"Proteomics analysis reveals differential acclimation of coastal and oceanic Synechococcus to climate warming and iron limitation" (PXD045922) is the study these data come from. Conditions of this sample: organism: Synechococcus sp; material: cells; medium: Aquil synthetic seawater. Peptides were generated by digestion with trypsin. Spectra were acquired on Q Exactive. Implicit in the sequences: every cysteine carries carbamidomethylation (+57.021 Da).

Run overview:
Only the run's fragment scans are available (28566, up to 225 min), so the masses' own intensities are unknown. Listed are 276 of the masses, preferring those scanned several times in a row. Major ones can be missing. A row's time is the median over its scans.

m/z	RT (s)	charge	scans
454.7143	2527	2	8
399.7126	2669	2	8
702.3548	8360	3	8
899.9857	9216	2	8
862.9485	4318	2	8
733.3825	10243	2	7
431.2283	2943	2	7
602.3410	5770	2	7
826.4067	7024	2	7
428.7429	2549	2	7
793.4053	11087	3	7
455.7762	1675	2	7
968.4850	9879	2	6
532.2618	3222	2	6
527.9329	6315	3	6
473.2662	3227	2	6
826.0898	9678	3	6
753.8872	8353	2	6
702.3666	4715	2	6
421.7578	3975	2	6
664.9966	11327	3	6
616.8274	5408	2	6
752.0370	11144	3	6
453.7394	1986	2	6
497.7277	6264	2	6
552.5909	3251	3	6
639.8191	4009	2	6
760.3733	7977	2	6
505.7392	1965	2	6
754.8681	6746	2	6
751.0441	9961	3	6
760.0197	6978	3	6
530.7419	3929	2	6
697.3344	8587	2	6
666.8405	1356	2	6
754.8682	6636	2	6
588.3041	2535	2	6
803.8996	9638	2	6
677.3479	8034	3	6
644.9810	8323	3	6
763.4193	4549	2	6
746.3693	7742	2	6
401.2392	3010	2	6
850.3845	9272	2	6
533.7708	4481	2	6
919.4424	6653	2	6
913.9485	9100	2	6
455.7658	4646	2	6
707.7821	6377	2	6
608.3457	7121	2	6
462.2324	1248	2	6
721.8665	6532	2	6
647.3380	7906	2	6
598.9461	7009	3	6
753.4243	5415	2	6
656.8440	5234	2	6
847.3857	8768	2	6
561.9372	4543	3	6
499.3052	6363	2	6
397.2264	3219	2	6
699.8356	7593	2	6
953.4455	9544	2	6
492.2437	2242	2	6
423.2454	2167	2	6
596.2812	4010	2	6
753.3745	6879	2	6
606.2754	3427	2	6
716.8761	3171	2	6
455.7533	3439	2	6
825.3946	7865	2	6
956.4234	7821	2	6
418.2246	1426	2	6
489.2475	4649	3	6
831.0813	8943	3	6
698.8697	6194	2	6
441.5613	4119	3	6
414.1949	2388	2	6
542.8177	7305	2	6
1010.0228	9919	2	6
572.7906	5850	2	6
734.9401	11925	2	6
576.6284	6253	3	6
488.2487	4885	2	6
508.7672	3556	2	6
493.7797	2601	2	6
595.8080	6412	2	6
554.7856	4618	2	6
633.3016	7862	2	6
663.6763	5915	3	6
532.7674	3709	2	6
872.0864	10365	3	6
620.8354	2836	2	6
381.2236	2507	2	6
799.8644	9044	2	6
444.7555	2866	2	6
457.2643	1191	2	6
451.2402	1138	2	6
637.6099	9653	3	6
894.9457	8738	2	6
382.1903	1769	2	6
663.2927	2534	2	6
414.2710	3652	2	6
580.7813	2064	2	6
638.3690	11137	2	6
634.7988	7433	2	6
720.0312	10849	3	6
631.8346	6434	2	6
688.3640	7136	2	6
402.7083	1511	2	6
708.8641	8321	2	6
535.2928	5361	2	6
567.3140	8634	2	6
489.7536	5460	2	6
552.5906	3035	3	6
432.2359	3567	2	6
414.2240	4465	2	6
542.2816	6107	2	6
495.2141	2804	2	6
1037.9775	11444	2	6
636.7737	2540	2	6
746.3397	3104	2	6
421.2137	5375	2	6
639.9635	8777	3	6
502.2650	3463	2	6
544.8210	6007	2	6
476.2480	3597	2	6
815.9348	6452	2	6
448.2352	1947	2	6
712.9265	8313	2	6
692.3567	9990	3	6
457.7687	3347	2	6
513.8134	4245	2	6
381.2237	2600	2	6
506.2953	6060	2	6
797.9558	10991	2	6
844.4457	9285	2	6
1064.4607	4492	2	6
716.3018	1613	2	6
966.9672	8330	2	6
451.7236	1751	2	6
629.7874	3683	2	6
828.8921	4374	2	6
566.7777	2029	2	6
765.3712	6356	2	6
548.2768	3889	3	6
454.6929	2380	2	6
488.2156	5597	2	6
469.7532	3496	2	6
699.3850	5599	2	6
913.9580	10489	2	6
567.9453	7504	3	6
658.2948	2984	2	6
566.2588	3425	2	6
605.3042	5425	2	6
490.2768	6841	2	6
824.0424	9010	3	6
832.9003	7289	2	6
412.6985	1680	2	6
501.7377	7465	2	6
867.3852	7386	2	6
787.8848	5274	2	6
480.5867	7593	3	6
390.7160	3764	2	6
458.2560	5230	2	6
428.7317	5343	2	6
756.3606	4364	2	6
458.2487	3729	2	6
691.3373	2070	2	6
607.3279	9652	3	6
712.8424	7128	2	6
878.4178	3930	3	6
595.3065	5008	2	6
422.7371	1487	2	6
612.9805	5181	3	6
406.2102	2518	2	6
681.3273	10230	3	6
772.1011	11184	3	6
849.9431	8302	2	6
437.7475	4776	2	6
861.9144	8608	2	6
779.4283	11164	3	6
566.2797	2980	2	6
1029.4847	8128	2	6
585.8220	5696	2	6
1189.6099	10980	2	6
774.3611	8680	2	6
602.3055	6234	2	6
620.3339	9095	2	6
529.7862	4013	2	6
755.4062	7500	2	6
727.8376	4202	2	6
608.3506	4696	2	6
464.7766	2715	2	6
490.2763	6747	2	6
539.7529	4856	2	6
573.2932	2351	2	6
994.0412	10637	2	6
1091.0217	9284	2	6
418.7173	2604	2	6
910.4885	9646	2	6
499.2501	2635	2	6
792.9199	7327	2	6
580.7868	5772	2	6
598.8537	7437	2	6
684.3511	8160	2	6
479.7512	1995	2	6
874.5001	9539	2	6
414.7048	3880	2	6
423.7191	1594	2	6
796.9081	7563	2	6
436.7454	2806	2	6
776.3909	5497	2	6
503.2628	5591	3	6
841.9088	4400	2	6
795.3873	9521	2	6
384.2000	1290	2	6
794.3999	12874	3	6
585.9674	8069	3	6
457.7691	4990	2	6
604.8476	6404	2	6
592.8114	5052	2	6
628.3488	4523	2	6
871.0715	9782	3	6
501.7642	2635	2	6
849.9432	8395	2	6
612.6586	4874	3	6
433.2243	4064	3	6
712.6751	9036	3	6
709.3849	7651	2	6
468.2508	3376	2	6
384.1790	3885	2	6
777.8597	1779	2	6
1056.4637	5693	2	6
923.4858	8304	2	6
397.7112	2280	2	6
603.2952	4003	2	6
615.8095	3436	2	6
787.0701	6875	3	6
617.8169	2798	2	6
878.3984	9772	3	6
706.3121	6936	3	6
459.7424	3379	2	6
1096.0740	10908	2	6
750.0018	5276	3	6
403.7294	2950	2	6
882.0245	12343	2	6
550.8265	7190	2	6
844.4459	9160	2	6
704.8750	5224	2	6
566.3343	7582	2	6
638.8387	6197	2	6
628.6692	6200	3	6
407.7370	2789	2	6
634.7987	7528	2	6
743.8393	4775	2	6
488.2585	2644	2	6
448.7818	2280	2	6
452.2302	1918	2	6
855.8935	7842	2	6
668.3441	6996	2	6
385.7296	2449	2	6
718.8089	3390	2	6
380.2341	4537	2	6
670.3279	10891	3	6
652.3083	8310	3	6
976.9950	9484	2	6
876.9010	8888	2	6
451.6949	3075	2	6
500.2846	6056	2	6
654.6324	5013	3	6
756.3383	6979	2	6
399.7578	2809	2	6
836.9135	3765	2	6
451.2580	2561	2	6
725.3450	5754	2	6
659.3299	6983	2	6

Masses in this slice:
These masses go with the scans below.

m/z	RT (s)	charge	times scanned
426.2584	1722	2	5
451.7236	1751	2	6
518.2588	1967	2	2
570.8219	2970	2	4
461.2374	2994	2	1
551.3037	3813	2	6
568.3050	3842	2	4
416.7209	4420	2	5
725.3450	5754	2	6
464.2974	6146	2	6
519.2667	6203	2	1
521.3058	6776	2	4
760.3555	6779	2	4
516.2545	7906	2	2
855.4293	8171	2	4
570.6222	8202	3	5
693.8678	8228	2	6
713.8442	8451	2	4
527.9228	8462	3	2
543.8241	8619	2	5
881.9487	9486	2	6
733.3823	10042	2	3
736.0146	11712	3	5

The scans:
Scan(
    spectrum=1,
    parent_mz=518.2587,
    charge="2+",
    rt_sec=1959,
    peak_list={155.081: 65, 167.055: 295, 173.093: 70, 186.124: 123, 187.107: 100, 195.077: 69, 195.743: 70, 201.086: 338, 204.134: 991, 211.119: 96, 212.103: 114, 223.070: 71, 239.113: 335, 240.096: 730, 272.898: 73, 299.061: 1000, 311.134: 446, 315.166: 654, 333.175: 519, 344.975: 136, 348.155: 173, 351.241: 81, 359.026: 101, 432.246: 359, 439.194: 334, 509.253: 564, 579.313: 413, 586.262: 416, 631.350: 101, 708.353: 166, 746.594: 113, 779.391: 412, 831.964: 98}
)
What it could be:
1. QQAEFVEGK	99%
Annotated peaks:
| m/z | ion |
|---|---|
| 204.134 | y2 |
| 240.096 | b2-NH3 |
| 315.166 | y3-H2O |
| 509.253 | precursor-H2O++ |
| 333.175 | y3 |
| 311.134 | b3-NH3 |
| 586.262 | b5-H2O |
| 579.313 | y5 |
| 779.391 | y7 |
| 432.246 | y4 |
| 201.086 | AE internal |
| 239.113 | b2-H2O |
| 439.194 | b4-H2O |
| 348.155 | AEF internal |
| 708.353 | y6 |
| 186.124 | y2-H2O |
| 187.107 | y2-NH3 |
| 173.093 | AE-CO internal |

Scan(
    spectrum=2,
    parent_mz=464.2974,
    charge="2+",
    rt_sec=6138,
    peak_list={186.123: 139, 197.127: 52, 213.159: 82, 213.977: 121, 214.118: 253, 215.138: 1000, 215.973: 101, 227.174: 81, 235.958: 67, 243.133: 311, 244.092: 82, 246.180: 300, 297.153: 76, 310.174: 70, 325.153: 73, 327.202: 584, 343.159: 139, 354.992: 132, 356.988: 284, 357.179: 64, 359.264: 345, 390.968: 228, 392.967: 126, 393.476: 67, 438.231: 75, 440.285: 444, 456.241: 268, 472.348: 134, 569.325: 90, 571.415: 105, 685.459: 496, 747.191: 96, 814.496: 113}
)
What it could be:
1. LENVLLVK	99%
Annotated peaks:
| m/z | ion |
|---|---|
| 215.138 | a2 |
| 327.202 | NVL internal |
| 685.459 | y6 |
| 440.285 | NVLL internal |
| 359.264 | y3 |
| 243.133 | b2 |
| 246.180 | y2 |
| 456.241 | b4 |
| 214.118 | NV internal |
| 186.123 | NV-CO internal |
| 343.159 | ENV internal |
| 472.348 | y4 |
| 814.496 | y7 |
| 571.415 | y5 |
| 569.325 | b5 |
| 213.159 | VL internal |
| 244.092 | EN internal |
| 227.174 | LL internal |
| 438.231 | b4-H2O |
| 357.179 | b3 |

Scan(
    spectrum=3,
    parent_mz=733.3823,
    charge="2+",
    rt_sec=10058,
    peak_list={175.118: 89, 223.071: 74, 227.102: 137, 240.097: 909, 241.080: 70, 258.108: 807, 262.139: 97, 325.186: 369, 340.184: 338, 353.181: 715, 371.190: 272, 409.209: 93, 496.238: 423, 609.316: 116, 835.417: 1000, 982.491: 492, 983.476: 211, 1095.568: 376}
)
What it could be:
1. EQIIFPEISFDK	99%
Annotated peaks:
| m/z | ion |
|---|---|
| 835.417 | y7 |
| 240.097 | b2-H2O |
| 258.108 | b2 |
| 353.181 | b3-H2O |
| 982.491 | y8 |
| 496.238 | y4 |
| 1095.568 | y9 |
| 340.184 | PEI internal |
| 371.190 | b3 |
| 227.102 | PE internal |
| 262.139 | y2 |
| 409.209 | y3 |
| 241.080 | b2-NH3 |

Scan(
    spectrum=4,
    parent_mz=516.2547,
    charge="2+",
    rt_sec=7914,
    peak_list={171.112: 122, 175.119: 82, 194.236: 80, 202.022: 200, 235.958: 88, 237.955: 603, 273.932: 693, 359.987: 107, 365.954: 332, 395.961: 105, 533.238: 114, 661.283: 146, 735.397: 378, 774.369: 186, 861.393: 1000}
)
What it could be:
1. GISLEQIYS + a sodium ion in place of a proton (+21.982 Da) (site open)	40%
Annotated peaks:
| m/z | ion |
|---|---|
| 861.393 | y7 |
| 774.369 | y6 |
| 661.283 | y5 |
| 171.112 | b2 |

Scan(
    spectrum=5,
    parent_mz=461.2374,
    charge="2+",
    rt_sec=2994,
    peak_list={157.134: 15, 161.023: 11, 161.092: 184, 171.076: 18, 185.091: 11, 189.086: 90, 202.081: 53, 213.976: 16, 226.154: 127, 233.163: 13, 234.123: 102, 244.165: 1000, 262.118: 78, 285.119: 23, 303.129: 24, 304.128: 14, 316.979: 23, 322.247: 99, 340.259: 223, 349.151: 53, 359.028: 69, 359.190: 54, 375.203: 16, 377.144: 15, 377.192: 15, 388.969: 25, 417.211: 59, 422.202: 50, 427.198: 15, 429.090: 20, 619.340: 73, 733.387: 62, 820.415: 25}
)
What it could be:
1. TSNFIDPK	98%
Annotated peaks:
| m/z | ion |
|---|---|
| 244.165 | y2 |
| 161.092 | a2 |
| 226.154 | y2-H2O |
| 234.123 | NF-CO internal |
| 189.086 | b2 |
| 262.118 | NF internal |
| 619.340 | y5 |
| 733.387 | y6 |
| 359.190 | y3 |
| 349.151 | SNF internal |
| 202.081 | SN internal |
| 820.415 | y7 |
| 303.129 | b3 |
| 285.119 | b3-H2O |
| 171.076 | b2-H2O |
| 375.203 | NFI internal |

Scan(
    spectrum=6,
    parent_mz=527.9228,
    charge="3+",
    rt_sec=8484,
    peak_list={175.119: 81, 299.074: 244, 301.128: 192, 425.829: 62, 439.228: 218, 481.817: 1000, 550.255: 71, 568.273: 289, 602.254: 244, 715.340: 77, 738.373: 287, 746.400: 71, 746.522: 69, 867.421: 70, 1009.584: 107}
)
What it could be:
1. HYATELEGLETYR	99%
Annotated peaks:
| m/z | ion |
|---|---|
| 568.273 | y4 |
| 738.373 | y6 |
| 602.254 | b5 |
| 439.228 | y3 |
| 301.128 | b2 |
| 175.119 | y1 |
| 715.340 | b6 |
| 550.255 | y4-H2O |
| 867.421 | y7 |

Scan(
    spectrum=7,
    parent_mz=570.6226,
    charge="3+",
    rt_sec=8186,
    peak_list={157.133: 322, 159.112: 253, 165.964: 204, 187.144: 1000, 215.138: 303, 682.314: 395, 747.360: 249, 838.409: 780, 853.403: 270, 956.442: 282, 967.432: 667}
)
What it could be:
1. TLVANMIEGVNNGYSK	90%
Annotated peaks:
| m/z | ion |
|---|---|
| 187.144 | a2 |
| 838.409 | y8 |
| 967.432 | y9 |
| 682.314 | y6 |
| 215.138 | b2 |

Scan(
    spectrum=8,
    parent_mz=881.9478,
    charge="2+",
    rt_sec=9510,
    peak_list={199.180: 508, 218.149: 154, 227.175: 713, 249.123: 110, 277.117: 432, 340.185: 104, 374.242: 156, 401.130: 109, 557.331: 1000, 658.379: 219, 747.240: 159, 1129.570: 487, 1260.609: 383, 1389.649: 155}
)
What it could be:
1. ILFEMGGDEITPEIAK	90%
Annotated peaks:
| m/z | ion |
|---|---|
| 557.331 | y5 |
| 227.175 | b2 |
| 199.180 | a2 |
| 1129.570 | y11 |
| 277.117 | FE internal |
| 1260.609 | y12 |
| 658.379 | y6 |
| 374.242 | b3 |
| 1389.649 | y13 |
| 218.149 | y2 |
| 249.123 | FE-CO internal |
| 340.185 | PEI internal |

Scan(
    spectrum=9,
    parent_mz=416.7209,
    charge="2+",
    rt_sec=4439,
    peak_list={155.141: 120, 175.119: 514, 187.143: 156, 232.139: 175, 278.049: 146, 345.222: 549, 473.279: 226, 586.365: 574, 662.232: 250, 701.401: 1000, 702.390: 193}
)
What it could be:
1. MDIQLGR	95%
Annotated peaks:
| m/z | ion |
|---|---|
| 586.365 | y5 |
| 345.222 | y3 |
| 175.119 | y1 |
| 473.279 | y4 |
| 232.139 | y2 |

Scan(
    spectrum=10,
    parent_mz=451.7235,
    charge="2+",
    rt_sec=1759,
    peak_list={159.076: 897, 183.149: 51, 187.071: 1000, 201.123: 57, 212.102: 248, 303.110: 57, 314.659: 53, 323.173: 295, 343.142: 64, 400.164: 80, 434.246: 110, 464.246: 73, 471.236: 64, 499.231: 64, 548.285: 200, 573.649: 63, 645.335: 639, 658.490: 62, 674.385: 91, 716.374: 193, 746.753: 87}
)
What it could be:
1. DAAPNMGVK	99%
Annotated peaks:
| m/z | ion |
|---|---|
| 187.071 | b2 |
| 159.076 | a2 |
| 645.335 | y6 |
| 323.173 | y6++ |
| 212.102 | PN internal |
| 548.285 | y5 |
| 716.374 | y7 |
| 434.246 | y4 |
| 400.164 | PNMG internal |
| 499.231 | PNMGV internal |
| 343.142 | PNM internal |
| 303.110 | NMG internal |
| 314.659 | y6-NH3++ |

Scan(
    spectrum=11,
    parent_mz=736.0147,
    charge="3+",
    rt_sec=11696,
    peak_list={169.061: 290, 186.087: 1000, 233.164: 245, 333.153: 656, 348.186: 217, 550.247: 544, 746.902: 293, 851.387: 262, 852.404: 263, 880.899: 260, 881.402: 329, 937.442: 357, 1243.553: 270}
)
What it could be:
1. GQFISTSEIDALAAMVSDSNK plus a sodium ion in place of a proton (+21.982 Da), site not determined	40%
Annotated peaks:
| m/z | ion |
|---|---|
| 186.087 | b2 |
| 333.153 | b3 |
| 550.247 | y5 |
| 937.442 | y18++ |
| 881.402 | y17++ isotope |
| 169.061 | b2-NH3 |
| 1243.553 | y12 |
| 851.387 | y8 |
| 880.899 | y17++ |
| 348.186 | y3 |

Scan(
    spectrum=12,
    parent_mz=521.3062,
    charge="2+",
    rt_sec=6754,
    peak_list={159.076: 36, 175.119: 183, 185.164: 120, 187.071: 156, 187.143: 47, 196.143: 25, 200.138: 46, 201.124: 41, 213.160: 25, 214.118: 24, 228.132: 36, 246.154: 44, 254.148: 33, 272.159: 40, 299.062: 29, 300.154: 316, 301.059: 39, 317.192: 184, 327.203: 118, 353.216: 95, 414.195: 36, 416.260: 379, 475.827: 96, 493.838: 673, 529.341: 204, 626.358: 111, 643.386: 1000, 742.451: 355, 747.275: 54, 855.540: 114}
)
What it could be:
1. ADLVNLVAAR	99%
Annotated peaks:
| m/z | ion |
|---|---|
| 643.386 | y6 |
| 416.260 | y4 |
| 742.451 | y7 |
| 300.154 | b3 |
| 529.341 | y5 |
| 317.192 | y3 |
| 175.119 | y1 |
| 187.071 | b2 |
| 185.164 | LV-CO internal |
| 327.203 | LVN internal |
| 855.540 | y8 |
| 626.358 | b6 |
| 200.138 | NL-CO internal |
| 246.154 | y2 |
| 272.159 | a3 |
| 159.076 | a2 |
| 228.132 | NL internal |
| 213.160 | LV internal |
| 214.118 | VN internal |

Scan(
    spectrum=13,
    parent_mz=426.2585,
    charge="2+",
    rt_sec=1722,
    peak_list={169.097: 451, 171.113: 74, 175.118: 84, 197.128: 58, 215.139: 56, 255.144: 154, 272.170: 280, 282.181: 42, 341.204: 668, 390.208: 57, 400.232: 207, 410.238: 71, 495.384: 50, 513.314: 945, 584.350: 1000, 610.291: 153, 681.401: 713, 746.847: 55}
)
What it could be:
1. VAPAIQPR	99%
Annotated peaks:
| m/z | ion |
|---|---|
| 584.350 | y5 |
| 513.314 | y4 |
| 681.401 | y6 |
| 341.204 | y6++ |
| 169.097 | AP internal |
| 272.170 | y2 |
| 400.232 | y3 |
| 255.144 | y2-NH3 |
| 175.118 | y1 |
| 171.113 | b2 |
| 410.238 | PAIQ internal |
| 282.181 | PAI internal |

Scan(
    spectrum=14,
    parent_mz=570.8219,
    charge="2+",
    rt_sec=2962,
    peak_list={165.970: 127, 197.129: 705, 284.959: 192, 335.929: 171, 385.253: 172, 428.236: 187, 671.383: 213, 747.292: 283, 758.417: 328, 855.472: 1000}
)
What it could be:
1. LTAPSQGTPIR	90%
Annotated peaks:
| m/z | ion |
|---|---|
| 855.472 | y8 |
| 197.129 | b2-H2O |
| 758.417 | y7 |
| 671.383 | y6 |
| 428.236 | y8++ |
| 385.253 | y3 |

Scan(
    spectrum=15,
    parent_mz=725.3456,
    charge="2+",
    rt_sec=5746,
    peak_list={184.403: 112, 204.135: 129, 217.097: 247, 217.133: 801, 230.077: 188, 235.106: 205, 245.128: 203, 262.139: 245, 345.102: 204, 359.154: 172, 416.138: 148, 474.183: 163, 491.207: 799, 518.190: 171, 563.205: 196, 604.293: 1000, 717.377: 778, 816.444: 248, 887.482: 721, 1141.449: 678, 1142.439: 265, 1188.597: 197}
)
What it could be:
1. FDDNAAVIINDDK	99%
Annotated peaks:
| m/z | ion |
|---|---|
| 604.293 | y5 |
| 491.207 | y4 |
| 717.377 | y6 |
| 887.482 | y8 |
| 816.444 | y7 |
| 262.139 | y2 |
| 235.106 | a2 |
| 345.102 | DDN internal |
| 563.205 | b5 |
| 230.077 | DN internal |
| 359.154 | y3-H2O |
| 474.183 | y4-NH3 |
| 416.138 | DDNA internal |

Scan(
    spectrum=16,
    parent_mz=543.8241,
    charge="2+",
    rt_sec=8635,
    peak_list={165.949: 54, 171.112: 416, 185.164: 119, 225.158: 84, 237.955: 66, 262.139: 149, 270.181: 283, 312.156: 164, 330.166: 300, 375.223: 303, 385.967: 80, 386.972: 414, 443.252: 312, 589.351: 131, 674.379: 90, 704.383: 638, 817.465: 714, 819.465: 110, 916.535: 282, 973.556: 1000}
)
What it could be:
1. IGVLDTLIDK	99%
Annotated peaks:
| m/z | ion |
|---|---|
| 973.556 | y9 |
| 817.465 | y7 |
| 704.383 | y6 |
| 171.112 | b2 |
| 443.252 | LDTL internal |
| 375.223 | y3 |
| 330.166 | LDT internal |
| 270.181 | b3 |
| 916.535 | y8 |
| 312.156 | LDT-H2O internal |
| 262.139 | y2 |
| 589.351 | y5 |

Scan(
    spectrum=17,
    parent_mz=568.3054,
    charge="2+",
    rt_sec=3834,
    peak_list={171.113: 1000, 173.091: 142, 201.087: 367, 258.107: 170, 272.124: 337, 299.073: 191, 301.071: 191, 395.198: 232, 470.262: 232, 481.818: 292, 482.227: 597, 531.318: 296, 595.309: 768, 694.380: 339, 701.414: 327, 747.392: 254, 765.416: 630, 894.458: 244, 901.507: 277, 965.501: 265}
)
What it could be:
1. VAAEAVLSM[+15.9949]TK	99%
Annotated peaks:
| m/z | ion |
|---|---|
| 171.113 | b2 |
| 595.309 | y5 |
| 765.416 | y7 |
| 482.227 | y4 |
| 201.087 | AE internal |
| 694.380 | y6 |
| 272.124 | AAE internal |
| 701.414 | y7-CH4SO |
| 965.501 | y9 |
| 894.458 | y8 |
| 395.198 | y3 |
| 173.091 | AE-CO internal |

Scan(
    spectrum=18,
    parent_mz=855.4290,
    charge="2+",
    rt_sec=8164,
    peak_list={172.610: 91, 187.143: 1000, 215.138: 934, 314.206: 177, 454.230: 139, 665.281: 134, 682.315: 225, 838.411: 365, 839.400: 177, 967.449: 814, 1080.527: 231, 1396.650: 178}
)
The same neutral mass as scan 7, in a different charge state and at about the same time. Recurring here: scan 7's b2, y6, y8 and y9.
What it could be:
1. TLVANMIEGVNNGYSK	90%
Annotated peaks:
| m/z | ion |
|---|---|
| 187.143 | a2 |
| 215.138 | b2 |
| 967.449 | y9 |
| 838.411 | y8 |
| 1080.527 | y10 |
| 682.315 | y6 |
| 1396.650 | y13 |
| 314.206 | b3 |
| 454.230 | y4 |
| 665.281 | y6-NH3 |

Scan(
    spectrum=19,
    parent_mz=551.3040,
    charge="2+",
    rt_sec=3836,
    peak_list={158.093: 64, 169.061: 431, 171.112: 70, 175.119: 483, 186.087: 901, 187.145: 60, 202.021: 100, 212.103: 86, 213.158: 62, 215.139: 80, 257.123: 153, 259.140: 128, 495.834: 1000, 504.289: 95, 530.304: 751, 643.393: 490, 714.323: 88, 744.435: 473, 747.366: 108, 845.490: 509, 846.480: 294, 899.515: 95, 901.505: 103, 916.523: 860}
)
What it could be:
1. GQATTLGNALR	99%
Annotated peaks:
| m/z | ion |
|---|---|
| 186.087 | b2 |
| 916.523 | y9 |
| 530.304 | y5 |
| 845.490 | y8 |
| 643.393 | y6 |
| 175.119 | y1 |
| 744.435 | y7 |
| 169.061 | b2-NH3 |
| 257.123 | b3 |
| 215.139 | TL internal |
| 171.112 | LG internal |
| 158.093 | a2 |
| 187.145 | TL-CO internal |

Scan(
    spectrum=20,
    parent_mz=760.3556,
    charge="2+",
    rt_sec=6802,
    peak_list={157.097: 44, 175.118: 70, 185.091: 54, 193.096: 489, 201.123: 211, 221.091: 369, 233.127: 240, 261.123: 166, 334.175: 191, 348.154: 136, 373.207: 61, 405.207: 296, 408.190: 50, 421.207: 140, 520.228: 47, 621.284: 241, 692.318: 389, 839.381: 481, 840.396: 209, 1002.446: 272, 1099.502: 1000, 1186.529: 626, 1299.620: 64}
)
What it could be:
1. GYISPYFATDTER	99%
Annotated peaks:
| m/z | ion |
|---|---|
| 1099.502 | y9 |
| 1186.529 | y10 |
| 193.096 | a2 |
| 839.381 | y7 |
| 692.318 | y6 |
| 221.091 | b2 |
| 405.207 | y3 |
| 1002.446 | y8 |
| 621.284 | y5 |
| 233.127 | PY-CO internal |
| 201.123 | IS internal |
| 334.175 | b3 |
| 261.123 | PY internal |
| 421.207 | b4 |
| 348.154 | SPY internal |
| 175.118 | y1 |
| 1299.620 | y11 |
| 185.091 | SP internal |
| 408.190 | PYF internal |
| 157.097 | SP-CO internal |

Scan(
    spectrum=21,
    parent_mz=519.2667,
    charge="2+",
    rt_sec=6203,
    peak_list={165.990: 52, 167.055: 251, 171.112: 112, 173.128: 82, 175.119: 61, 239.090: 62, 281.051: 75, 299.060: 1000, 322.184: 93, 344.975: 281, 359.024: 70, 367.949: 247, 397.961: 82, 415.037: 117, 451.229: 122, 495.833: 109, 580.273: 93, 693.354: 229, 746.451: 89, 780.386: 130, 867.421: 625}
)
What it could be:
1. GISSLEEFR	99%
Annotated peaks:
| m/z | ion |
|---|---|
| 867.421 | y7 |
| 693.354 | y5 |
| 780.386 | y6 |
| 451.229 | y3 |
| 171.112 | b2 |
| 322.184 | y2 |
| 580.273 | y4 |
| 175.119 | y1 |

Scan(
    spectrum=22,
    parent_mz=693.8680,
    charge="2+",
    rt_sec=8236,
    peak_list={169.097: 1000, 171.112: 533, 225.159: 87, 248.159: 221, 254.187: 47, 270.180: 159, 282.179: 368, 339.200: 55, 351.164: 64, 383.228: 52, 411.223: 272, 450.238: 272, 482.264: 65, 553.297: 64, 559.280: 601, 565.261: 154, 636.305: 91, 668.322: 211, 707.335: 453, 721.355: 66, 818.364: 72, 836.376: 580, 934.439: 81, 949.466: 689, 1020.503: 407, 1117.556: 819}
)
What it could be:
1. GLVPAIEAADAMTK	99%
Annotated peaks:
| m/z | ion |
|---|---|
| 169.097 | PA internal |
| 1117.556 | y11 |
| 949.466 | y9 |
| 559.280 | y11++ |
| 836.376 | y8 |
| 171.112 | b2 |
| 707.335 | y7 |
| 1020.503 | y10 |
| 282.179 | PAI internal |
| 411.223 | PAIE internal |
| 450.238 | y4 |
| 248.159 | y2 |
| 270.180 | b3 |
| 565.261 | y5 |
| 636.305 | y6 |
| 818.364 | y8-H2O |
| 553.297 | PAIEAA internal |

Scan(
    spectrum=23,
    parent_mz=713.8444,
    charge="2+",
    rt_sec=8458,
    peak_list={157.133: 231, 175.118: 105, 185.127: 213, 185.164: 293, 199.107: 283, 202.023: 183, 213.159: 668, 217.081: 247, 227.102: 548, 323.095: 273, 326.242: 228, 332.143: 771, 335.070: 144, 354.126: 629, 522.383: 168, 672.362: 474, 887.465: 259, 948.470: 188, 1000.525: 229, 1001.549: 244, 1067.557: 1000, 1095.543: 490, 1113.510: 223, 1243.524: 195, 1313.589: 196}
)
What it could be:
1. LAEGNSIQLFPES, carrying a sodium ion in place of a proton (+21.982 Da) at an undetermined site	40%
Annotated peaks:
| m/z | ion |
|---|---|
| 332.143 | y3 |
| 1095.543 | b10 |
| 323.095 | E[+21.9819]GN internal |
| 217.081 | y2-H2O |
| 157.133 | a2 |
| 185.127 | b2 |
| 1313.589 | y12 |
| 948.470 | b9 |

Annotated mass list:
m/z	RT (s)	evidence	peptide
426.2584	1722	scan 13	VAPAIQPR
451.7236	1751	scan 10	DAAPNMGVK
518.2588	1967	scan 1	QQAEFVEGK
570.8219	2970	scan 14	LTAPSQGTPIR
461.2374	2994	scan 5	TSNFIDPK
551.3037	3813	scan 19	GQATTLGNALR
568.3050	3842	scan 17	VAAEAVLSM[+15.9949]TK
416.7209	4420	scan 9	MDIQLGR
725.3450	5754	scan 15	FDDNAAVIINDDK
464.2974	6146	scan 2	LENVLLVK
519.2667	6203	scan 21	GISSLEEFR
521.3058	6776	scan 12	ADLVNLVAAR
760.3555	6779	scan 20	GYISPYFATDTER
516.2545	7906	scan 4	GISLEQIYS and a sodium ion in place of a proton (+21.982 Da), position not fixed by the fragments (only a guess)
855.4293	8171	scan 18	TLVANMIEGVNNGYSK
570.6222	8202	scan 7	TLVANMIEGVNNGYSK
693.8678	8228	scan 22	GLVPAIEAADAMTK
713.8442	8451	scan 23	LAEGNSIQLFPES and a sodium ion in place of a proton (+21.982 Da), position not fixed by the fragments (only a guess)
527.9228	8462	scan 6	HYATELEGLETYR
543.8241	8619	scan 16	IGVLDTLIDK
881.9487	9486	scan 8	ILFEMGGDEITPEIAK
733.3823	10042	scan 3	EQIIFPEISFDK
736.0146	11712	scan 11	GQFISTSEIDALAAMVSDSNK plus a sodium ion in place of a proton (+21.982 Da), site not determined (only a guess)